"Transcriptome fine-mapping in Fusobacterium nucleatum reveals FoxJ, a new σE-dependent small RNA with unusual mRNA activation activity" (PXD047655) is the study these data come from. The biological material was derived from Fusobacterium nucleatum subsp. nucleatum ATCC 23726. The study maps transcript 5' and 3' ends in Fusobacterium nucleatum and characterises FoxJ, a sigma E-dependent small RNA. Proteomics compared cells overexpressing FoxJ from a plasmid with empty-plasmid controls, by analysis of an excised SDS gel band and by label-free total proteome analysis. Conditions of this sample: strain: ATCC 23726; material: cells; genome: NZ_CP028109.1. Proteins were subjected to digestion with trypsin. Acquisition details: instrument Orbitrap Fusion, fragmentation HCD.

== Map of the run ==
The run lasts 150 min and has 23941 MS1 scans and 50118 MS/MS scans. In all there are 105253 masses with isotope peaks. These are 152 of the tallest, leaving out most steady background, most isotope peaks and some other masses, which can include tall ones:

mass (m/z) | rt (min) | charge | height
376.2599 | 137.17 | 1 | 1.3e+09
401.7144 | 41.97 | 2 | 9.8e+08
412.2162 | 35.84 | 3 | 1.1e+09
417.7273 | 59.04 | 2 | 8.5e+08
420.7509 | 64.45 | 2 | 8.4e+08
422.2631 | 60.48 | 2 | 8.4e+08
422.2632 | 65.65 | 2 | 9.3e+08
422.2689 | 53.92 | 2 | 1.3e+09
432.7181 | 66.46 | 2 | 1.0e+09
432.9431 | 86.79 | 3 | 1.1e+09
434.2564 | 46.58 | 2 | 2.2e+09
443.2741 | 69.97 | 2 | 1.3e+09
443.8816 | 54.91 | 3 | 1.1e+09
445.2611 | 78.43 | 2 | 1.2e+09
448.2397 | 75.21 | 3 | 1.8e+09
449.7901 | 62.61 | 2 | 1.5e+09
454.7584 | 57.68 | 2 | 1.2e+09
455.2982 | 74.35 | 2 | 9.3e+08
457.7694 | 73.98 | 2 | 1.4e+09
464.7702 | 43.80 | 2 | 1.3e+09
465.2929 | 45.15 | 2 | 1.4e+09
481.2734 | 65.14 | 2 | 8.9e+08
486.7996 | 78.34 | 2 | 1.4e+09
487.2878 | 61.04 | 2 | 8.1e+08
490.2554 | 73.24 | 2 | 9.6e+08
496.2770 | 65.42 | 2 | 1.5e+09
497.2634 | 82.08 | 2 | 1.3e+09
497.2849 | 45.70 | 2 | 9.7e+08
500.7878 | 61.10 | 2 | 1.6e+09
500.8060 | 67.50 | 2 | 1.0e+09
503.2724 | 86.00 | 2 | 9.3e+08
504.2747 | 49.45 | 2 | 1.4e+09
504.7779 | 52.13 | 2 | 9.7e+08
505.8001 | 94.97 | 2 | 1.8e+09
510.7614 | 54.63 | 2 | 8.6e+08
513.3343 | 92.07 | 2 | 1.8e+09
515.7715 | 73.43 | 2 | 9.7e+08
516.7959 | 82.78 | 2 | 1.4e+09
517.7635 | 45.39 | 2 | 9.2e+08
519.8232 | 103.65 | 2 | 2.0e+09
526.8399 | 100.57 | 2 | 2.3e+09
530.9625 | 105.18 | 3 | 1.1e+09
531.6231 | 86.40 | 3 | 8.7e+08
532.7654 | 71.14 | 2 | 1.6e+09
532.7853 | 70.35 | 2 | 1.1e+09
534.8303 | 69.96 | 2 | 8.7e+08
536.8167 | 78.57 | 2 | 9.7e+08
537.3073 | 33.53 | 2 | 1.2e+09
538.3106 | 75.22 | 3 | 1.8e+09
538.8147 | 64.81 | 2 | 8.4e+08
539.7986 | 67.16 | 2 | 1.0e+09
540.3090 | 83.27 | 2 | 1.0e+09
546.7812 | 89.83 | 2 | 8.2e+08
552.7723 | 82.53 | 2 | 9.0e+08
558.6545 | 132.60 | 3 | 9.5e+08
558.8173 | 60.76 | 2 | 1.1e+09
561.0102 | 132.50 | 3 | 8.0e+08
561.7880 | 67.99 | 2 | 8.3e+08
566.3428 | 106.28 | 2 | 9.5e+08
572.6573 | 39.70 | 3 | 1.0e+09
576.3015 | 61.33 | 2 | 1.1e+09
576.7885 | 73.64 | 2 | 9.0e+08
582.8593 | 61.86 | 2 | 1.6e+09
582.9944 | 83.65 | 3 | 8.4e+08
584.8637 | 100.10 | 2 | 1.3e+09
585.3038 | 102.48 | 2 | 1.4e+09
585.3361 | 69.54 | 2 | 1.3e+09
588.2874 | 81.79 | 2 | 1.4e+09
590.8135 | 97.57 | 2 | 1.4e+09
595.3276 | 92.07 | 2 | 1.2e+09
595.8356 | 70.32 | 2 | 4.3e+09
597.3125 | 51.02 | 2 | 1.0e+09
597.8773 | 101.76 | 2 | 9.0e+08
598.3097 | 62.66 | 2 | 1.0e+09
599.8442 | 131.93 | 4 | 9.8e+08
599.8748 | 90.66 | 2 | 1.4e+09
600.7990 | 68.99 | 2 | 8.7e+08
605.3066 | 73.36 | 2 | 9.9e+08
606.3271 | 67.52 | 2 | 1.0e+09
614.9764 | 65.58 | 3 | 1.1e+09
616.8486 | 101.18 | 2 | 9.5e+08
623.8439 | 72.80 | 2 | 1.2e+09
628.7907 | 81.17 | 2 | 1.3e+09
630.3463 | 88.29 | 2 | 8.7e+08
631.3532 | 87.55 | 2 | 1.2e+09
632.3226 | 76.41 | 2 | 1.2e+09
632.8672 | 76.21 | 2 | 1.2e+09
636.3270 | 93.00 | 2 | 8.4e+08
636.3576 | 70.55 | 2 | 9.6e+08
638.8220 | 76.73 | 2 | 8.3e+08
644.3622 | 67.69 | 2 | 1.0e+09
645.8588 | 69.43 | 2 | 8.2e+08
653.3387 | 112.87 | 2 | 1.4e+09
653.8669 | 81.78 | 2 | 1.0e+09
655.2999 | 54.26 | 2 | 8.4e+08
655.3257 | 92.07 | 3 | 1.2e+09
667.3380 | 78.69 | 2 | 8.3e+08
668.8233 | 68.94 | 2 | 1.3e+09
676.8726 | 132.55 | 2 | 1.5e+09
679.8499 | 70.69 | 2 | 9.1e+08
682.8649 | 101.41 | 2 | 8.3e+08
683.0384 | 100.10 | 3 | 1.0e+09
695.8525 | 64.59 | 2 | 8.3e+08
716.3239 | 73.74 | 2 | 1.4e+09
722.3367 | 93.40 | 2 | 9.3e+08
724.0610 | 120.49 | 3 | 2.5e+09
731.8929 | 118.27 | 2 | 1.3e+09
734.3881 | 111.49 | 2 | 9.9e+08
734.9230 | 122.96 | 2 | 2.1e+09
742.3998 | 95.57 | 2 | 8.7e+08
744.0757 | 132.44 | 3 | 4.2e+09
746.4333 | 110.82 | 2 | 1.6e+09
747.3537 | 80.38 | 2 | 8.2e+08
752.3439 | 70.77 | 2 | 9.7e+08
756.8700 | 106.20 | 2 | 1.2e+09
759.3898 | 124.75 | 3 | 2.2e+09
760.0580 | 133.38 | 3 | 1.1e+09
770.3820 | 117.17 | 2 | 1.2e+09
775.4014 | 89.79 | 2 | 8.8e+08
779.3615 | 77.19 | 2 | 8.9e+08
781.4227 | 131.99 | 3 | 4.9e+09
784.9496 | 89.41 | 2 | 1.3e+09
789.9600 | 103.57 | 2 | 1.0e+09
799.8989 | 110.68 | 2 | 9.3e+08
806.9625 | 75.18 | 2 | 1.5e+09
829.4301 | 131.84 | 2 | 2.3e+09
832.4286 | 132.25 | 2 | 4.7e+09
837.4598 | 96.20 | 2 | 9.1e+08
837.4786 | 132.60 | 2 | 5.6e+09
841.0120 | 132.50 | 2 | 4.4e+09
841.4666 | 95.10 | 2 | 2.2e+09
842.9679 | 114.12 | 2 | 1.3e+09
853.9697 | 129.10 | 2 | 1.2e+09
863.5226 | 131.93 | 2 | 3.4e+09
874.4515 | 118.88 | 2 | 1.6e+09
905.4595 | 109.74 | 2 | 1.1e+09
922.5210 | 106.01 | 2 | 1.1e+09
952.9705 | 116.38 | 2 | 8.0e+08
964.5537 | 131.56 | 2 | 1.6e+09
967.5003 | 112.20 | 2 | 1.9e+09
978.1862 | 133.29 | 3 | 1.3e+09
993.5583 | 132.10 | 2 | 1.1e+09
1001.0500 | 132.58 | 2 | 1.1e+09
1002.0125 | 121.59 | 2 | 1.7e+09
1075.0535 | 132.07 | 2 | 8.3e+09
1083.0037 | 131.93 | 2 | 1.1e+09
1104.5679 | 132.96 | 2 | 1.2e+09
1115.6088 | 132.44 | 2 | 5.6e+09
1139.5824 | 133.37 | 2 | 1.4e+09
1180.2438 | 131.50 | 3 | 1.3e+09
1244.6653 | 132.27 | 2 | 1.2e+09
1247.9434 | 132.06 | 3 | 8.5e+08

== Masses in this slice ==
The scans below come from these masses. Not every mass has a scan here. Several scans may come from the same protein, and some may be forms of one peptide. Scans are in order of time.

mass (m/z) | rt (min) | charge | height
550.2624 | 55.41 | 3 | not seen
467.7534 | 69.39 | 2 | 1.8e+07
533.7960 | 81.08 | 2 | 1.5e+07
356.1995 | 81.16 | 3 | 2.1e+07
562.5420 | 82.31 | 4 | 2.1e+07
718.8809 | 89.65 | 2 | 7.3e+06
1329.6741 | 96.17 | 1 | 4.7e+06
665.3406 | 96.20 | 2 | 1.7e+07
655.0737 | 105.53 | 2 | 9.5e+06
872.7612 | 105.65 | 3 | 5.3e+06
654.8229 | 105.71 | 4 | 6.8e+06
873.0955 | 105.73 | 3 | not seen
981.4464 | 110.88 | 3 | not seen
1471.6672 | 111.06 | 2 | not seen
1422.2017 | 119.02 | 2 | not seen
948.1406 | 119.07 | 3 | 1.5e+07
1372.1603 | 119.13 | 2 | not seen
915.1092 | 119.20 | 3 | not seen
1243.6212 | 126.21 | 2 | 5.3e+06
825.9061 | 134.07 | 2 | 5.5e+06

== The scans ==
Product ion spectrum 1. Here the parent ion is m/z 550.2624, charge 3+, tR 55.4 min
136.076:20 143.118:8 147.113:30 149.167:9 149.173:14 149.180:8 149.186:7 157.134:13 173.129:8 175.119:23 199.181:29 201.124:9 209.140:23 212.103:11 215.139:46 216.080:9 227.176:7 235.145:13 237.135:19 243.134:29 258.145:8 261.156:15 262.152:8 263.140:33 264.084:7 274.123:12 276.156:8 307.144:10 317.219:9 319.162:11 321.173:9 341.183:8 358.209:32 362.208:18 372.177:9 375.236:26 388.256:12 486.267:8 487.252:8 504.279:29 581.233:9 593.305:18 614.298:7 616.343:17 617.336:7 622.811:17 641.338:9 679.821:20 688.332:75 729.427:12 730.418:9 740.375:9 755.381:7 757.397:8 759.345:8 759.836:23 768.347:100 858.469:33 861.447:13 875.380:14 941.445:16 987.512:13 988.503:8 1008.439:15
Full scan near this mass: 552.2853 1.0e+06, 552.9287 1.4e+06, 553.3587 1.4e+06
Interpreted peaks: 768.347 y12++, 688.332 y11++, 215.139 EL-CO internal, 358.209 y3-NH3+, 243.134 EL internal, 504.279 y4+, 375.236 y3+, 175.119 y1+, 759.836 y12-NH3++, 679.821 y11-NH3++, 622.811 y10++, 941.445 y8+, 1008.439 b8+, 274.123 b2+, 641.338 y5+, 201.124 LS internal, 321.173 y5++, 262.152 y2+, 487.252 y4-NH3+, 173.129 LS-CO internal, 759.345 y12-H2O++, 486.267 y4-H2O+, 755.381 y6+, 614.298 y10-NH3++
Possible peptides:
- LC[Carbamidomethyl]MFRGENHELSR | very strong, 99%
Source protein: Peptidase, S9A/B/C family, catalytic domain protein (dap2, D5RCG9)

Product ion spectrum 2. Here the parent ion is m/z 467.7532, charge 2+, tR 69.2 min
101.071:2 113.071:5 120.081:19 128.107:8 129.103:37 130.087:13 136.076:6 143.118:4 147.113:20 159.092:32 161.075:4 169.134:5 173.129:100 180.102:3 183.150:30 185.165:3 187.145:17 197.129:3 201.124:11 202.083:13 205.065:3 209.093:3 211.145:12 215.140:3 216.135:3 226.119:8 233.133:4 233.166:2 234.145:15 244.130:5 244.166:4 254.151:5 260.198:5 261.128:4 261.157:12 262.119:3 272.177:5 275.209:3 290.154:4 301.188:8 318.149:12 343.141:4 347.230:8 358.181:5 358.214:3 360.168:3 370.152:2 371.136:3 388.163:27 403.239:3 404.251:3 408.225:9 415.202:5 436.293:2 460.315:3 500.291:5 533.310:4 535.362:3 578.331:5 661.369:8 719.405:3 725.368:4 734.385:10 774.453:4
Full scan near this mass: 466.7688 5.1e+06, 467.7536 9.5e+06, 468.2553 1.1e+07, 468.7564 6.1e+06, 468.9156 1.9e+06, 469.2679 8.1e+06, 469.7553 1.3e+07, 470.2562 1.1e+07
Interpreted peaks: 173.129 a2+, 129.103 y1-H2O+, 159.092 Imm-W, 388.163 SNW internal, 147.113 y1+, 234.145 y2+, 130.087 y1-NH3+, 201.124 b2+, 734.385 y6+, 347.230 y3+, 533.310 y4+, 216.135 y2-H2O+, 370.152 SNW-H2O internal
Possible peptides:
- SISNWISK | moderate, 80%
Source protein: Peptidase, S9A/B/C family, catalytic domain protein (dap2, D5RCG9), if the peptide is right

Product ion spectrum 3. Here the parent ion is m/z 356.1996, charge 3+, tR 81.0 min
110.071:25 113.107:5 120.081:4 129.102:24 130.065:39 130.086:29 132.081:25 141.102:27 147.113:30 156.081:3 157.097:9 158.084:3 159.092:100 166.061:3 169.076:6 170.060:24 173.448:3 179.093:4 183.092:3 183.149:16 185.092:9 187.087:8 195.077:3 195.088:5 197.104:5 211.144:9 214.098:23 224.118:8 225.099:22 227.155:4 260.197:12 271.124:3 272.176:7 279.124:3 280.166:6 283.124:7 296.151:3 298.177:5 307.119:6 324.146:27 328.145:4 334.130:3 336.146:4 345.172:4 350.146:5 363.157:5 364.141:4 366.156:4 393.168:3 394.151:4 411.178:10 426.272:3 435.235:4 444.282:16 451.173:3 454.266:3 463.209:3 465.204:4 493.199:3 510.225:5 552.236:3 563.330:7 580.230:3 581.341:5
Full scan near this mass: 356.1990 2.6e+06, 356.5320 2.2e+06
Interpreted peaks: 159.092 Imm-W, 147.113 y1+, 130.086 y1-NH3+, 110.071 Imm-H, 129.102 y1-H2O+, 444.282 y4+, 260.197 y2+, 411.178 WHS internal, 563.330 y5-H2O+, 272.176 a2+, 280.166 SPL-H2O internal, 510.225 WWH internal, 581.341 y5+, 298.177 SPL internal, 435.235 HSPL internal, 426.272 y4-H2O+, 393.168 WHS-H2O internal
Possible peptides:
- LWWHSPLK | strong, 95%
Source protein: Peptidase, S9A/B/C family, catalytic domain protein (dap2, D5RCG9)

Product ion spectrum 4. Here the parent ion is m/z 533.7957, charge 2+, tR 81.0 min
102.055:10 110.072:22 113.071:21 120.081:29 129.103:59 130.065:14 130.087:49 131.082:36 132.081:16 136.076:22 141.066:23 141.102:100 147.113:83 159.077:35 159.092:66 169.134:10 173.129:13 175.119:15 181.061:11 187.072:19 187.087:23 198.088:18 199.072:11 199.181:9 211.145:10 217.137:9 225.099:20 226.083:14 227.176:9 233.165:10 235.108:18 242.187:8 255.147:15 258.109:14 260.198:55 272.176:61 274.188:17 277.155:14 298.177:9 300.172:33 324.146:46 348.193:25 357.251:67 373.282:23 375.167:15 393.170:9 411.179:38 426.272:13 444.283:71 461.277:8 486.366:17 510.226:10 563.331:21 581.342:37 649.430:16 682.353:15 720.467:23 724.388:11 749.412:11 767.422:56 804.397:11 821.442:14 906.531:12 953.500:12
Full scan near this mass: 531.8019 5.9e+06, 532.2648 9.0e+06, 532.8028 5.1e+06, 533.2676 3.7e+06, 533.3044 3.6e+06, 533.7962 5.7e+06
The same neutral mass as scan 3, at another charge and at about the same time. Shared peaks include that scan's y1+, y2+, y4+ and y5+.
Interpreted peaks: 147.113 y1+, 444.283 y4+, 357.251 y3+, 159.092 Imm-W, 272.176 a2+, 129.103 y1-H2O+, 767.422 y6+, 260.198 y2+, 130.087 y1-NH3+, 324.146 WH internal, 411.179 WHS internal, 581.342 y5+, 300.172 b2+, 110.072 Imm-H, 563.331 y5-H2O+, 225.099 HS internal, 426.272 y4-H2O+, 953.500 y7+, 749.412 y6-H2O+, 211.145 PL internal, 510.226 WWH internal, 393.170 WHS-H2O internal, 298.177 SPL internal, 242.187 y2-H2O+
Possible peptides:
- LWWHSPLK | very strong, 99%
Source protein: Peptidase, S9A/B/C family, catalytic domain protein (dap2, D5RCG9)
Likely also present: GTGEAYLLLK (2+), giving 159.077 b2+, 373.282 y3+, 486.366 y4+, 649.430 y5+, 720.467 y6+, 906.531 y8+

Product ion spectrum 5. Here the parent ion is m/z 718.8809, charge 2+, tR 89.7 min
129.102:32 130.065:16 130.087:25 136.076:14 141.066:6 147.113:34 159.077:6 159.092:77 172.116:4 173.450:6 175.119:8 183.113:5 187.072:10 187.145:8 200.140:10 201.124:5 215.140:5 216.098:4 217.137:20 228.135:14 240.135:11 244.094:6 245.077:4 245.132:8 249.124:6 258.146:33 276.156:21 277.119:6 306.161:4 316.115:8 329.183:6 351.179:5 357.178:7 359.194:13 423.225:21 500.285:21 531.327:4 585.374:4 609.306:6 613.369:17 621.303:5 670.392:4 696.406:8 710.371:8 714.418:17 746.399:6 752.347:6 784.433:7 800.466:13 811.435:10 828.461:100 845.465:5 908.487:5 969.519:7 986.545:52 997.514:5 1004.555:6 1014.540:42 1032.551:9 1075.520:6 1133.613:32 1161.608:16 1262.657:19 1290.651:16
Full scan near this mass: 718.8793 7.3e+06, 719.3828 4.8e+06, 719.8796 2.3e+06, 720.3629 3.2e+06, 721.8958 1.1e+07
Interpreted peaks: 828.461 b7+, 159.092 Imm-W, 986.545 a8+, 1014.540 b8+, 147.113 y1+, 258.146 y2-H2O+, 129.102 y1-H2O+, 1133.613 a9+, 130.087 y1-NH3+, 423.225 y3+, 276.156 y2+, 500.285 b4+, 1262.657 y10-H2O+, 613.369 b5+, 714.418 b6+, 1161.608 b9+, 1290.651 b10+, 800.466 a7+, 811.435 b7-NH3+, 696.406 b6-H2O+, 187.145 LT-CO internal, 710.371 p-NH3++, 249.124 FE-CO internal, 609.306 y4+, 329.183 ITN internal, 277.119 FE internal, 215.140 LT internal, 997.514 b8-NH3+, 216.098 TN internal, 585.374 a5+
Possible peptides:
- RLTEITNWFEK | very strong, 99%
Source protein: Peptidase, S9A/B/C family, catalytic domain protein (dap2, D5RCG9)

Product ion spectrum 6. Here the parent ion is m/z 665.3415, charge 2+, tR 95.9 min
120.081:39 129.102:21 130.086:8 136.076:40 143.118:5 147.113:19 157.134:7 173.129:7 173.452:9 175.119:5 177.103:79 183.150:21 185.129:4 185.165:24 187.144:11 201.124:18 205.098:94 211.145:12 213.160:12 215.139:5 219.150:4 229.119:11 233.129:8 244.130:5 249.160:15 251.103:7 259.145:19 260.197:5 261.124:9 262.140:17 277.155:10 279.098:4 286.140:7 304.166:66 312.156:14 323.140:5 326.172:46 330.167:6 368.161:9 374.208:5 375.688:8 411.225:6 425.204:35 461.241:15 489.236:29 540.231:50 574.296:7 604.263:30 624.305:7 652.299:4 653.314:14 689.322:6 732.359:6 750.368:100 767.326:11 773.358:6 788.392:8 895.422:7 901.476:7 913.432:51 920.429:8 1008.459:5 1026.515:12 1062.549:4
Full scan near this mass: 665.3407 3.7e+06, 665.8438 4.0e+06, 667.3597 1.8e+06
Interpreted peaks: 750.368 y6+, 205.098 b2+, 177.103 a2+, 304.166 b3+, 913.432 y7+, 540.231 y4+, 326.172 PID internal, 136.076 Imm-Y, 120.081 Imm-F, 425.204 y3+, 604.263 PIDYD internal, 489.236 YPID internal, 185.165 VI-CO internal, 129.102 y1-H2O+, 183.150 PI-CO internal, 147.113 y1+, 201.124 ID-CO internal, 262.140 y2+, 249.160 IY-CO internal, 653.314 y5+, 1026.515 y8+, 213.160 VI internal, 211.145 PI internal, 229.119 ID internal, 277.155 IY internal, 261.124 YP internal, 130.086 y1-NH3+, 233.129 YP-CO internal, 375.688 y6++, 895.422 y7-H2O+, 251.103 DY-CO internal, 732.359 y6-H2O+, 374.208 IYP internal, 244.130 y2-H2O+, 279.098 DY internal
Possible peptides:
- GFVIYPIDYDK | very strong, 99%
Source protein: Peptidase, S9A/B/C family, catalytic domain protein (dap2, D5RCG9)

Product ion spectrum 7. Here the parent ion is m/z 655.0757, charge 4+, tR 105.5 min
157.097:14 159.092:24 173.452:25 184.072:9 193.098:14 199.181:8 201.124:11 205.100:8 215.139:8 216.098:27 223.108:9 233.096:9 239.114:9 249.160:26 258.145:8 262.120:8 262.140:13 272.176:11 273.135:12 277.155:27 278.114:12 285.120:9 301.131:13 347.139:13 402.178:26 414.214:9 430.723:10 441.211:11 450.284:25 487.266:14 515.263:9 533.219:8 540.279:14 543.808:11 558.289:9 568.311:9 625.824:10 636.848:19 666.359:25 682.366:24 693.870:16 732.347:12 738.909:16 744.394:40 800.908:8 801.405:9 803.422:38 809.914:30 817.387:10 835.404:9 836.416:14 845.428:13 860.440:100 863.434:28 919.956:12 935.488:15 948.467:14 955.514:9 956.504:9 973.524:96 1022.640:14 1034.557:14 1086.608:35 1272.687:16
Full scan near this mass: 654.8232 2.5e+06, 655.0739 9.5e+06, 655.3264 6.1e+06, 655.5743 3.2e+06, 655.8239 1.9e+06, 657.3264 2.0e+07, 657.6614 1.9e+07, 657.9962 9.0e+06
Interpreted peaks: 860.440 y7+, 973.524 y8+, 744.394 y12++, 803.422 y6+, 1086.608 y9+, 809.914 y13++, 277.155 y2-NH3+, 216.098 TN internal, 402.178 TNW internal, 666.359 y5+, 450.284 y3+, 159.092 Imm-W, 636.848 y10++, 693.870 y11++, 1272.687 y10+, 157.097 b2+, 540.279 y13+++, 487.266 y8++, 948.467 y16++, 301.131 NW internal, 347.139 MTN internal, 278.114 YGG internal, 919.956 y15++, 273.135 NW-CO internal, 543.808 y9++, 201.124 VT internal, 430.723 y7++, 817.387 b10-H2O+, 558.289 b7+, 239.114 HT internal, 955.514 y8-H2O+, 515.263 TNWI internal, 835.404 b10+, 956.504 y8-NH3+, 801.405 y13-NH3++, 233.096 MT internal, 414.214 NWI internal, 258.145 GVT internal, 800.908 y13-H2O++, 533.219 MTNW internal, 205.100 MT-CO internal
Possible peptides:
- VGVTGGSYGGYMTNWIIGHTDRFK with an M+1 precursor | very strong, 99%
Source protein: Peptidase, S9A/B/C family, catalytic domain protein (dap2, D5RCG9)

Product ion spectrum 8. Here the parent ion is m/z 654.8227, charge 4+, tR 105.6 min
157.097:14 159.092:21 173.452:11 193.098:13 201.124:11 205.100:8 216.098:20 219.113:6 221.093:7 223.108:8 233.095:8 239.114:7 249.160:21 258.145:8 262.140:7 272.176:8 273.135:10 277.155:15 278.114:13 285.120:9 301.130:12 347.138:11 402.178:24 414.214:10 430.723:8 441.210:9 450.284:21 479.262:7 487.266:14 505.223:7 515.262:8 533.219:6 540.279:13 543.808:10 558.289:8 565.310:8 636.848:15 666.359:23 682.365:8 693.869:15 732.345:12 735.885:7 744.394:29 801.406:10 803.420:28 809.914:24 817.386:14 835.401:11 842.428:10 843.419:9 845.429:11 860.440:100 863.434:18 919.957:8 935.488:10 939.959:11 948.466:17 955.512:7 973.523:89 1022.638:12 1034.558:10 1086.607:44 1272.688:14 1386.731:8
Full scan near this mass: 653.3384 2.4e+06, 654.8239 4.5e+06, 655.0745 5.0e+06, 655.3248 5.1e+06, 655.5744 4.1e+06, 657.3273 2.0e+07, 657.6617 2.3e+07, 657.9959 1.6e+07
Interpreted peaks: 860.440 y7+, 973.523 y8+, 1086.607 y9+, 744.394 y12++, 803.420 y6+, 402.178 TNW internal, 809.914 y13++, 666.359 y5+, 450.284 y3+, 159.092 Imm-W, 216.098 TN internal, 948.466 y16++, 636.848 y10++, 693.869 y11++, 277.155 y2-NH3+, 157.097 b2+, 817.386 b10-H2O+, 487.266 y8++, 1272.688 y10+, 193.098 YG-CO internal, 278.114 YGG internal, 540.279 y13+++, 301.130 NW internal, 201.124 VT internal, 939.959 y16-NH3++, 347.138 MTN internal, 835.401 b10+, 273.135 NW-CO internal, 543.808 y9++, 801.406 y13-NH3++, 842.428 y7-H2O+, 414.214 NWI internal, 843.419 y7-NH3+, 919.957 y15++, 233.095 MT internal, 205.100 MT-CO internal, 565.310 y4+, 1386.731 y11+, 258.145 GVT internal, 430.723 y7++, 558.289 b7+, 515.262 TNWI internal, 955.512 y8-H2O+, 239.114 HT internal, 735.885 y12-NH3++, 221.093 YG internal, 533.219 MTNW internal
Possible peptides:
- VGVTGGSYGGYMTNWIIGHTDRFK | very strong, 99%
Source protein: Peptidase, S9A/B/C family, catalytic domain protein (dap2, D5RCG9)

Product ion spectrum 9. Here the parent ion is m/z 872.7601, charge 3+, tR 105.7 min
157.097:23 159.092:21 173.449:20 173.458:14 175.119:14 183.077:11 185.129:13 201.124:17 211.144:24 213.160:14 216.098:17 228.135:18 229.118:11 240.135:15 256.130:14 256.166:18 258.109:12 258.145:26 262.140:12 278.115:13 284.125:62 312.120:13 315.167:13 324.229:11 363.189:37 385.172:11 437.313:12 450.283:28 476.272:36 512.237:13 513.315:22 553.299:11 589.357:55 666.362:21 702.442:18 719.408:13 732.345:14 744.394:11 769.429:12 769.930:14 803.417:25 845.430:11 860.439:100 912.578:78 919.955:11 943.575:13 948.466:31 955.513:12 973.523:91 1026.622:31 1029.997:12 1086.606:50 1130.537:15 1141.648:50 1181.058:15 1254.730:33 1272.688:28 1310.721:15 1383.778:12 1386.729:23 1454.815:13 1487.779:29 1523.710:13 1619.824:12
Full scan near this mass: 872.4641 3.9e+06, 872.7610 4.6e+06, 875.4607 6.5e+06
Same neutral mass as scan 8, at another charge and at about the same time. Shared peaks include scan 8's y7+, y8+, y9+, y10+, y11+, y12++, y15++ and y16++.
Interpreted peaks: 860.439 y7+, 973.523 y8+, 1086.606 y9+, 948.466 y16++, 1487.779 y12+, 1272.688 y10+, 450.283 y3+, 258.145 GVT internal, 803.417 y6+, 1386.729 y11+, 157.097 b2+, 159.092 Imm-W, 666.362 y5+, 256.166 b3+, 216.098 TGG internal, 1130.537 y20++, 240.135 GVT-H2O internal, 1181.058 y21++, 278.115 YGG internal, 315.167 GVTG internal, 1029.997 y17++, 955.513 y8-H2O+, 919.955 y15++, 744.394 y12++
Possible peptides:
- VGVTGGSYGGYMTNWIIGHTDRFK | very strong, 99%
Source protein: Peptidase, S9A/B/C family, catalytic domain protein (dap2, D5RCG9)

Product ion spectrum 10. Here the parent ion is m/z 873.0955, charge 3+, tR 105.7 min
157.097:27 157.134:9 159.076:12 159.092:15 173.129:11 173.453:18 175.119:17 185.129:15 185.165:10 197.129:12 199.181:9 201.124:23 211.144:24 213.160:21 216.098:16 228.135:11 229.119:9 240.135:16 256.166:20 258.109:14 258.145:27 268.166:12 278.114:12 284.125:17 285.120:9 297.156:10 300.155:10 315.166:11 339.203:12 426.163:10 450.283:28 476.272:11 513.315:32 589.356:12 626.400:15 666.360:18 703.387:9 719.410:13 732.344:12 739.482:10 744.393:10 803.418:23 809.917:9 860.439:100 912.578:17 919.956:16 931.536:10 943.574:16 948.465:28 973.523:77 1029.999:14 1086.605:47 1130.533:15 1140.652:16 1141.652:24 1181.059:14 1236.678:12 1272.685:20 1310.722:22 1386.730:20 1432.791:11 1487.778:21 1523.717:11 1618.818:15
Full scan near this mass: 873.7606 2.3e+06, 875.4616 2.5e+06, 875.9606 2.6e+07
Interpreted peaks: 860.439 y7+, 973.523 y8+, 1086.605 y9+, 948.465 y16++, 450.283 y3+, 157.097 b2+, 258.145 GVT internal, 201.124 VT internal, 803.418 y6+, 1487.778 y12+, 1386.730 y11+, 1272.685 y10+, 256.166 b3+, 666.360 y5+, 240.135 GVT-H2O internal, 919.956 y15++, 216.098 TN internal, 159.092 Imm-W, 1618.818 y13+, 1130.533 y20++, 1181.059 y21++, 1029.999 y17++, 339.203 b4-H2O+, 278.114 YGG internal, 159.076 TG internal, 173.129 VT-CO internal, 315.166 GVTG internal, 744.393 y12++, 809.917 y13++
Possible peptides:
- VGVTGGSYGGYMTNWIIGHTDRFK with an M+1 precursor | very strong, 99%
Source protein: Peptidase, S9A/B/C family, catalytic domain protein (dap2, D5RCG9)

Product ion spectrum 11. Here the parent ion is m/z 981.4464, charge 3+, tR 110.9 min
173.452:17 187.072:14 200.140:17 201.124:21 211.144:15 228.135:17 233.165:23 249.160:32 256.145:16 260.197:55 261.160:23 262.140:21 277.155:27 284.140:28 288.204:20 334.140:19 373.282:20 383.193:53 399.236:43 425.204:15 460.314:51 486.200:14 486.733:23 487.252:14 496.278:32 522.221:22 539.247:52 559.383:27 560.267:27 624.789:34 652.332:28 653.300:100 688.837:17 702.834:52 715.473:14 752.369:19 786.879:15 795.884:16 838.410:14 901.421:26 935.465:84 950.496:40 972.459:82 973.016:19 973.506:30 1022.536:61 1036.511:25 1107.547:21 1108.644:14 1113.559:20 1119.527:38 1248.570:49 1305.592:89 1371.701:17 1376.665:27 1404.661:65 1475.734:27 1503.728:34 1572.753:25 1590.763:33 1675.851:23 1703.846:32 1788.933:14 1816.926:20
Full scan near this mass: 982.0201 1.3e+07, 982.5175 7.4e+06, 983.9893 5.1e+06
Interpreted peaks: 935.465 y7+, 539.247 y4+, 652.332 y5+, 1036.511 y8+, 522.221 b5+, 262.140 y2+, 1107.547 y9+, 425.204 y3+, 838.410 y6+
Possible peptides:
- FGTTDIGYYFNADQNQATPWINYDK | strong, 90%
Source protein: Peptidase, S9A/B/C family, catalytic domain protein (dap2, D5RCG9)
Likely also present: RIEPSSC[Carbamidomethyl]AAFEGVVSLLK (2+), giving 260.197 y2+, 373.282 y3+, 399.236 b3+, 460.314 y4+, 559.383 y5+, 715.473 y7+, 901.421 b8+, 972.459 b9+, 1119.527 b10+, 1248.570 b11+, 1305.592 b12+, 1404.661 b13+, 1503.728 b14+, 1590.763 b15+, 1703.846 b16+, 1816.926 b17+

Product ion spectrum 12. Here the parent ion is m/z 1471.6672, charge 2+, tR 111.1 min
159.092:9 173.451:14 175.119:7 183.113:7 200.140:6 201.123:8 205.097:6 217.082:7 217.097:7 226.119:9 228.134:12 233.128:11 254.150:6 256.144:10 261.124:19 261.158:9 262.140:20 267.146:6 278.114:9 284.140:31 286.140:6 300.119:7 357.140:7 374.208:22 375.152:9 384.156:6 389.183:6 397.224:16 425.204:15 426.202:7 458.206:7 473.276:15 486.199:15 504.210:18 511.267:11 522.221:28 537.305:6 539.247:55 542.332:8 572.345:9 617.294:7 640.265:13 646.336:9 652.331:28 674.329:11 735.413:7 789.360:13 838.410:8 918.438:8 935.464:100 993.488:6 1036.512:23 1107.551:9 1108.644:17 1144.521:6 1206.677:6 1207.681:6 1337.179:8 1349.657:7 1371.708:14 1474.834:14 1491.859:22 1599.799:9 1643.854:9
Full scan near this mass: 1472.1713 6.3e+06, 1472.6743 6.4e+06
Same neutral mass as scan 11, in a different charge state and at about the same time. Recurring here: that scan's y2+, y3+, y4+, y5+, y6+, y7+, y8+ and y9+.
Interpreted peaks: 935.464 y7+, 539.247 y4+, 284.140 PW internal, 652.331 y5+, 522.221 b5+, 1036.512 y8+, 262.140 y2+, 504.210 b5-H2O+, 397.224 PWI internal, 425.204 y3+, 789.360 PWINYD internal, 228.134 IN internal, 674.329 PWINY internal, 511.267 PWIN internal, 256.144 PW-CO internal, 159.092 Imm-W, 278.114 NY internal, 375.152 GTTD internal, 1107.551 y9+, 918.438 y7-NH3+, 838.410 y6+, 217.082 TD internal, 1349.657 y11+, 617.294 b6-H2O+, 389.183 b4-H2O+, 205.097 b2+, 200.140 IN-CO internal, 286.140 DIG internal, 384.156 GYY internal
Possible peptides:
- FGTTDIGYYFNADQNQATPWINYDK | strong, 90%
Source protein: Peptidase, S9A/B/C family, catalytic domain protein (dap2, D5RCG9)

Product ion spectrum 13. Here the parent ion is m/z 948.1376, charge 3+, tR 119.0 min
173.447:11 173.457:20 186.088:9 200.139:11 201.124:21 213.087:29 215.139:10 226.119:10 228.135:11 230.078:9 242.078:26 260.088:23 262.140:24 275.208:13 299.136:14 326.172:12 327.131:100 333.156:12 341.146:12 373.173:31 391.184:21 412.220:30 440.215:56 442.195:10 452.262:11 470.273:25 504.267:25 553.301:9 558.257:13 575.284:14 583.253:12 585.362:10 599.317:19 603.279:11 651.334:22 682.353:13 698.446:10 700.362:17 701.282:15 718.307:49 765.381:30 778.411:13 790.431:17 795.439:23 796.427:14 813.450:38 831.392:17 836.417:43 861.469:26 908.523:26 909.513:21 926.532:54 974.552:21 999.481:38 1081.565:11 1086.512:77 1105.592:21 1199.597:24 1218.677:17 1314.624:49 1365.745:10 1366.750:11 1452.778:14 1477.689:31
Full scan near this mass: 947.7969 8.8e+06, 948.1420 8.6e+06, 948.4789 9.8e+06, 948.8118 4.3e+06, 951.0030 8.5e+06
Interpreted peaks: 327.131 PDN internal, 1086.512 y9+, 440.215 IPDN internal, 926.532 b8+, 718.307 PDNLYD internal, 1314.624 y11+, 836.417 y7+, 999.481 y8+, 813.450 b7+, 1477.689 y12+, 373.173 y3-H2O+, 765.381 y6+, 213.087 PD internal, 908.523 b8-H2O+, 504.267 y4+, 470.273 b4+, 1199.597 y10+, 262.140 y2+, 795.439 b7-H2O+, 651.334 y5+, 201.124 IS internal, 391.184 y3+, 909.513 b8-NH3+, 599.317 b5+, 700.362 b6+, 796.427 b7-NH3+, 682.353 b6-H2O+, 326.172 y5++, 333.156 ANF internal, 452.262 b4-H2O+, 228.135 NL internal, 200.139 NL-CO internal, 1366.750 b12+ isotope, 603.279 PDNLY internal, 1365.745 b12+, 215.139 TI internal, 230.078 DN internal, 186.088 AN internal
Possible peptides:
- NNKLETIIPDNLYDISYANFIEDK | strong, 90%
Source protein: Peptidase, S9A/B/C family, catalytic domain protein (dap2, D5RCG9)

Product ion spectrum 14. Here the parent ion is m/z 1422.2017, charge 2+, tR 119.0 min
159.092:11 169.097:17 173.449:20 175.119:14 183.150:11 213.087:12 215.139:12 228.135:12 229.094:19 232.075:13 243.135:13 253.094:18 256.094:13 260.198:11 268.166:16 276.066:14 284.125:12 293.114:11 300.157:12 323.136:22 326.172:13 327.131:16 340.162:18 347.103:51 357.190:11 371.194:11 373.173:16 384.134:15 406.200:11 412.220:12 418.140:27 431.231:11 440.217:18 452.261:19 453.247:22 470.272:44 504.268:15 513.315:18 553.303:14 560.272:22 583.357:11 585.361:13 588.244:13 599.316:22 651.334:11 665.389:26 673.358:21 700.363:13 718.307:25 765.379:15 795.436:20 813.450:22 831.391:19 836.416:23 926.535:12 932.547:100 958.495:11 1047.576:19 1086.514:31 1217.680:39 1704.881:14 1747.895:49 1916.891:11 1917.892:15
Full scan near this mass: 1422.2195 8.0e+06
Relative to scan 13, the neutral mass is about 1.00 Da heavier. Shared peaks include that scan's b6+, b7+, b8+, y4+, y5+, y6+, y7+ and y9+.
Interpreted peaks: 470.272 b4+, 1086.514 y9+, 836.416 y7+, 599.316 b5+, 813.450 b7+, 453.247 b4-NH3+, 795.436 b7-H2O+, 452.261 b4-H2O+, 229.094 b2+, 340.162 b3-NH3+, 373.173 y3-H2O+, 504.268 y4+, 765.379 y6+, 1917.892 y16+, 326.172 IPD internal, 700.363 b6+, 926.535 b8+, 651.334 y5+, 357.190 b3+
Possible peptides:
- NNKLETIIPDN[Deamidated]LYDISYANFIEDK | moderate, 75%
- NNKLETIIPDNLYDISYANFIEDK with an M+1 precursor | very weak, 10%
Source protein: Peptidase, S9A/B/C family, catalytic domain protein (dap2, D5RCG9)

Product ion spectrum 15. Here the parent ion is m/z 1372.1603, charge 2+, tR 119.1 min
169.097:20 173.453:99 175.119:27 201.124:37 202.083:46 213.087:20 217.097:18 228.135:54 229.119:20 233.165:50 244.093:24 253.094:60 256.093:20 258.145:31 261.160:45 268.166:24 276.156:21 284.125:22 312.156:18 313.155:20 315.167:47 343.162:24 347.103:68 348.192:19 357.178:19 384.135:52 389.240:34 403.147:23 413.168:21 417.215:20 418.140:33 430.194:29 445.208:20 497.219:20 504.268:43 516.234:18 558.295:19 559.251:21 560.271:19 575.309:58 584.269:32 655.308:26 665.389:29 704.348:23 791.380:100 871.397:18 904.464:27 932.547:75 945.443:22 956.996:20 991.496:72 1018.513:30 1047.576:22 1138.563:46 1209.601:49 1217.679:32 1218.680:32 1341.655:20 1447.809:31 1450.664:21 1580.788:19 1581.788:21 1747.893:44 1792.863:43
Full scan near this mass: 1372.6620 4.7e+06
Interpreted peaks: 791.380 y7+, 991.496 y9+, 233.165 a2+, 1209.601 y11+, 315.167 LSN internal, 1138.563 y10+, 261.160 b2+, 1792.863 y17+, 504.268 y4+, 389.240 y3+, 584.269 PDGSNL internal, 258.145 y2-H2O+, 430.194 SNLD internal, 904.464 y8+, 343.162 NLD internal, 403.147 SEAD internal, 704.348 y6+, 945.443 y18-NH3++, 1581.788 y15+ isotope, 276.156 y2+, 445.208 b4-NH3+, 348.192 b3+, 558.295 b5-NH3+, 1580.788 y15+
Possible peptides:
- FLSNLDFNPDGSNLAFSISEADLEK | very strong, 99%
Source protein: Peptidase, S9A/B/C family, catalytic domain protein (dap2, D5RCG9)

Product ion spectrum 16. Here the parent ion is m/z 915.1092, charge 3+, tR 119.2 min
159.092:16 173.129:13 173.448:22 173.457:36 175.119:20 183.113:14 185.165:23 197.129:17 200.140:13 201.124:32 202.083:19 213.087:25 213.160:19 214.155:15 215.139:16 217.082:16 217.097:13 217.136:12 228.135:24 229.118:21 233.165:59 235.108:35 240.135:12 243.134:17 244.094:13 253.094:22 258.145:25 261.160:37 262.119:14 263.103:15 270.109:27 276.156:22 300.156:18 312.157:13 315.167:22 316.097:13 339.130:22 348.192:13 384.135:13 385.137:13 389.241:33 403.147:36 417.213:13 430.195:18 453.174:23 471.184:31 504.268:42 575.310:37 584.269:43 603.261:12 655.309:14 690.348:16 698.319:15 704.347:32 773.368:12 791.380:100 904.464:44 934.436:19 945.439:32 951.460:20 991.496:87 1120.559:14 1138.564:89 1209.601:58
The same neutral mass as scan 15, at another charge and at about the same time. Recurring here: scan 15's y3+, y4+, y6+, y7+, y8+, y9+, y10+ and y11+.
Interpreted peaks: 791.380 y7+, 1138.564 y10+, 991.496 y9+, 233.165 a2+, 1209.601 y11+, 904.464 y8+, 584.269 PDGSNL internal, 504.268 y4+, 261.160 b2+, 403.147 SEAD internal, 235.108 FS internal, 389.241 y3+, 201.124 LS internal, 945.439 y18-NH3++, 704.347 y6+, 471.184 PDGSN internal, 270.109 PDG internal, 258.145 y2-H2O+, 213.087 PD internal, 228.135 NL internal, 315.167 LSN internal, 276.156 y2+, 229.118 LD internal, 951.460 b8+, 202.083 SN internal, 934.436 b8-NH3+, 300.156 ADL internal, 430.195 SNLD internal, 243.134 LE internal, 215.139 LE-CO internal, 217.082 SE internal, 690.348 b6+, 263.103 DF internal, 183.113 LS-H2O internal, 1120.559 y10-H2O+, 262.119 FN internal, 173.129 LS-CO internal, 348.192 b3+, 200.140 NL-CO internal, 217.097 FS-H2O internal, 773.368 y7-H2O+
Possible peptides:
- FLSNLDFNPDGSNLAFSISEADLEK | very strong, 99%
Source protein: Peptidase, S9A/B/C family, catalytic domain protein (dap2, D5RCG9)

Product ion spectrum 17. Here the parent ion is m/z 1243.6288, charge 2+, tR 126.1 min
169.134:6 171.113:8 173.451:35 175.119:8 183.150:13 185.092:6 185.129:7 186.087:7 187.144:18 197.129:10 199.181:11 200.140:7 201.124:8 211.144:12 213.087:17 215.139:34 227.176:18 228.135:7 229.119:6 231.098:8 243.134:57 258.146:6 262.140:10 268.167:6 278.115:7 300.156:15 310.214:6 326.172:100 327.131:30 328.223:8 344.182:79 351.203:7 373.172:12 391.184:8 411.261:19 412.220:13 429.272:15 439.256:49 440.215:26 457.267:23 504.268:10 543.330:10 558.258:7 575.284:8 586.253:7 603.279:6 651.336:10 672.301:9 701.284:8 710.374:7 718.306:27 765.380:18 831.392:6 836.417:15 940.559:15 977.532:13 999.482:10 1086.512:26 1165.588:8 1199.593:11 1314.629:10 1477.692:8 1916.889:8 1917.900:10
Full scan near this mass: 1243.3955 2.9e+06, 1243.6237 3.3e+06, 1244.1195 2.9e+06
Compared with scan 13, this peptide measures about 356.15 Da lighter. Shared peaks include that scan's y5+, y6+, y7+, y8+, y9+, y10+, y11+ and y12+.
Interpreted peaks: 326.172 b3-H2O+, 344.182 b3+, 243.134 b2+, 439.256 b4-H2O+, 215.139 a2+, 327.131 PDN internal, 718.306 PDNLYD internal, 1086.512 y9+, 440.215 IPDN internal, 457.267 b4+, 765.380 y6+, 227.176 II internal, 213.087 PD internal, 429.272 a4+, 836.417 y7+, 183.150 IP-CO internal, 373.172 y3-H2O+, 211.144 IP internal, 199.181 II-CO internal, 1199.593 y10+, 504.268 y4+, 1917.900 y16+ isotope, 1314.629 y11+, 651.336 y5+, 262.140 y2+, 999.482 y8+, 201.124 IS internal, 328.223 TII internal, 391.184 y3+, 1916.889 y16+, 1477.692 y12+, 231.098 ET internal, 200.140 NL-CO internal, 228.135 NL internal, 186.087 AN internal, 603.279 PDNLY internal, 185.092 PD-CO internal, 229.119 DI internal, 310.214 TII-H2O internal
Possible peptides:
- LETIIPDNLYDISYANFIEDK | strong, 90%
Source protein: Peptidase, S9A/B/C family, catalytic domain protein (dap2, D5RCG9)

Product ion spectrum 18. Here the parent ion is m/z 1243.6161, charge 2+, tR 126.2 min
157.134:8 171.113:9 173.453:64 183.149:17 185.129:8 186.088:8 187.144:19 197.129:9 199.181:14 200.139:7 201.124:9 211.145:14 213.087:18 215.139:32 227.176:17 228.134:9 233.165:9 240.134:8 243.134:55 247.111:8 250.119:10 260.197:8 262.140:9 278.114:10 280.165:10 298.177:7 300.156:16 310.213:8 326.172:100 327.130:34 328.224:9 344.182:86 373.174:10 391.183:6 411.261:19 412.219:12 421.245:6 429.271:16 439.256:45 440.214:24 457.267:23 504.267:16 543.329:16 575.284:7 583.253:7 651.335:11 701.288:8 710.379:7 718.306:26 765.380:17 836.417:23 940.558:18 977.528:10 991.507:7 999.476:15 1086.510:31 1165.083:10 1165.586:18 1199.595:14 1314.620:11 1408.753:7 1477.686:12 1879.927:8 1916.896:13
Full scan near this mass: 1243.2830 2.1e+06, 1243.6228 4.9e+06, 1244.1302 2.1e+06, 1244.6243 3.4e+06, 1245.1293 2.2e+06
The same precursor as scan 17 and at about the same time. The peaks in common include scan 17's y6+, y7+, y8+, y9+, y10+, y11+, y12+ and y16+.
Interpreted peaks: 326.172 b3-H2O+, 344.182 b3+, 243.134 b2+, 439.256 b4-H2O+, 327.130 PDN internal, 215.139 a2+, 1086.510 y9+, 718.306 PDNLYD internal, 440.214 IPDN internal, 836.417 y7+, 457.267 b4+, 213.087 PD internal, 227.176 II internal, 765.380 y6+, 183.149 IP-CO internal, 429.271 a4+, 504.267 y4+, 999.476 y8+, 1199.595 y10+, 199.181 II-CO internal, 211.145 IP internal, 1916.896 y16+, 1477.686 y12+, 1314.620 y11+, 651.335 y5+, 373.174 y3-H2O+, 228.134 NL internal, 262.140 y2+, 328.224 TII internal, 201.124 IS internal, 186.088 AN internal, 310.213 TII-H2O internal, 200.139 NL-CO internal, 391.183 y3+
Possible peptides:
- LETIIPDNLYDISYANFIEDK | very strong, 99%
Source protein: Peptidase, S9A/B/C family, catalytic domain protein (dap2, D5RCG9)

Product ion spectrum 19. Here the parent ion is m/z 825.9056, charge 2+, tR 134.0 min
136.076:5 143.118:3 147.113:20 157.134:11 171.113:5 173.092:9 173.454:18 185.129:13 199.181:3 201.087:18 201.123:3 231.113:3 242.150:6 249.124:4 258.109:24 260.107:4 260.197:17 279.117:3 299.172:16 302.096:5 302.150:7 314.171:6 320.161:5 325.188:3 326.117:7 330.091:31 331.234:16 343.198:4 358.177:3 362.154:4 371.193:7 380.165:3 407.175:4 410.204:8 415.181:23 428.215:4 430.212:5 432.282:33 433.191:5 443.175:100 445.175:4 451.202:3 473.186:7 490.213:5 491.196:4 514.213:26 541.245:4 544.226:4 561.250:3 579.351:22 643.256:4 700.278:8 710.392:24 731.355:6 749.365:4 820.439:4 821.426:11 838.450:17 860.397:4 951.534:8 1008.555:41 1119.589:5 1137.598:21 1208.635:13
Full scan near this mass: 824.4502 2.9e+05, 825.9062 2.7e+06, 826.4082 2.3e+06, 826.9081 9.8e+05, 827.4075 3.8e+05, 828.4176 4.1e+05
Interpreted peaks: 443.175 b3+, 1008.555 y9+, 432.282 y4+, 330.091 b2+, 514.213 b4+, 710.392 y6+, 258.109 AEG internal, 415.181 a3+, 579.351 y5+, 1137.598 y10+, 147.113 y1+, 201.087 AE internal, 260.197 y2+, 838.450 y7+, 299.172 GLQ internal, 331.234 y3+, 1208.635 y11+, 185.129 LA internal, 157.134 LA-CO internal, 821.426 y7-NH3+, 173.092 TA internal, 700.278 b6+, 951.534 y8+, 302.150 FTA-H2O internal, 371.193 LAEG internal, 314.171 LAE internal, 242.150 LQ internal, 302.096 a2+, 430.212 GLQM internal, 171.113 GL internal, 1119.589 y10-H2O+, 320.161 FTA internal, 820.439 y7-H2O+, 362.154 MFT-H2O internal, 407.175 QMF internal, 260.107 QM internal, 643.256 b5+, 249.124 FT internal, 428.215 EGLQ internal, 143.118 GL-CO internal, 451.202 MFTA internal, 279.117 MF internal, 380.165 MFT internal, 231.113 FT-H2O internal
Possible peptides:
- C[Pyro-carbamidomethyl]WLAEGLQMFTALK | moderate, 75%
Source protein: Peptidase, S9A/B/C family, catalytic domain protein (dap2, D5RCG9), if the peptide is right

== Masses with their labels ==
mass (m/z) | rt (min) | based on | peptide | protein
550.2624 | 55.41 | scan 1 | LC[Carbamidomethyl]MFRGENHELSR | dap2
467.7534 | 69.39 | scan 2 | SISNWISK (uncertain) | dap2, if the peptide is right
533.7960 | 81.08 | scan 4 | LWWHSPLK | dap2
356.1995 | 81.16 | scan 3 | LWWHSPLK | dap2
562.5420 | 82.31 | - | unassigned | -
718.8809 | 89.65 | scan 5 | RLTEITNWFEK | dap2
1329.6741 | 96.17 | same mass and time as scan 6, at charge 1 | GFVIYPIDYDK | dap2
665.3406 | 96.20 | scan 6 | GFVIYPIDYDK | dap2
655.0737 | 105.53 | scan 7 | VGVTGGSYGGYMTNWIIGHTDRFK with an M+1 precursor | dap2
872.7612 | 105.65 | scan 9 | VGVTGGSYGGYMTNWIIGHTDRFK | dap2
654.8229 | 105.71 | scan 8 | VGVTGGSYGGYMTNWIIGHTDRFK | dap2
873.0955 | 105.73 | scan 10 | VGVTGGSYGGYMTNWIIGHTDRFK with an M+1 precursor | dap2
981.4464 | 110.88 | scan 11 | FGTTDIGYYFNADQNQATPWINYDK | dap2
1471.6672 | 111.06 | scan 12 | FGTTDIGYYFNADQNQATPWINYDK | dap2
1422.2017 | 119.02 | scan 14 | NNKLETIIPDN[Deamidated]LYDISYANFIEDK (uncertain) | dap2
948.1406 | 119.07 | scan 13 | NNKLETIIPDNLYDISYANFIEDK | dap2
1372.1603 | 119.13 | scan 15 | FLSNLDFNPDGSNLAFSISEADLEK | dap2
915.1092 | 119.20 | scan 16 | FLSNLDFNPDGSNLAFSISEADLEK | dap2
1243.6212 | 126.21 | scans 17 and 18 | LETIIPDNLYDISYANFIEDK | dap2
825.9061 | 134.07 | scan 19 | C[Pyro-carbamidomethyl]WLAEGLQMFTALK (uncertain) | dap2, if the peptide is right

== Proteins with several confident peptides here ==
- Scans 1, 3, 4, 5, 6, 7, 8, 9, 10, 11, 12, 13, 14, 15, 16, 17 and 18: 9 peptides of Peptidase, S9A/B/C family, catalytic domain protein (dap2, D5RCG9). These scans cover residues 14-38, 241-264, 420-430, 514-537, 552-584, 625-637 and 647-657 of its 660 residues. Scans 2 and 19 may belong here too.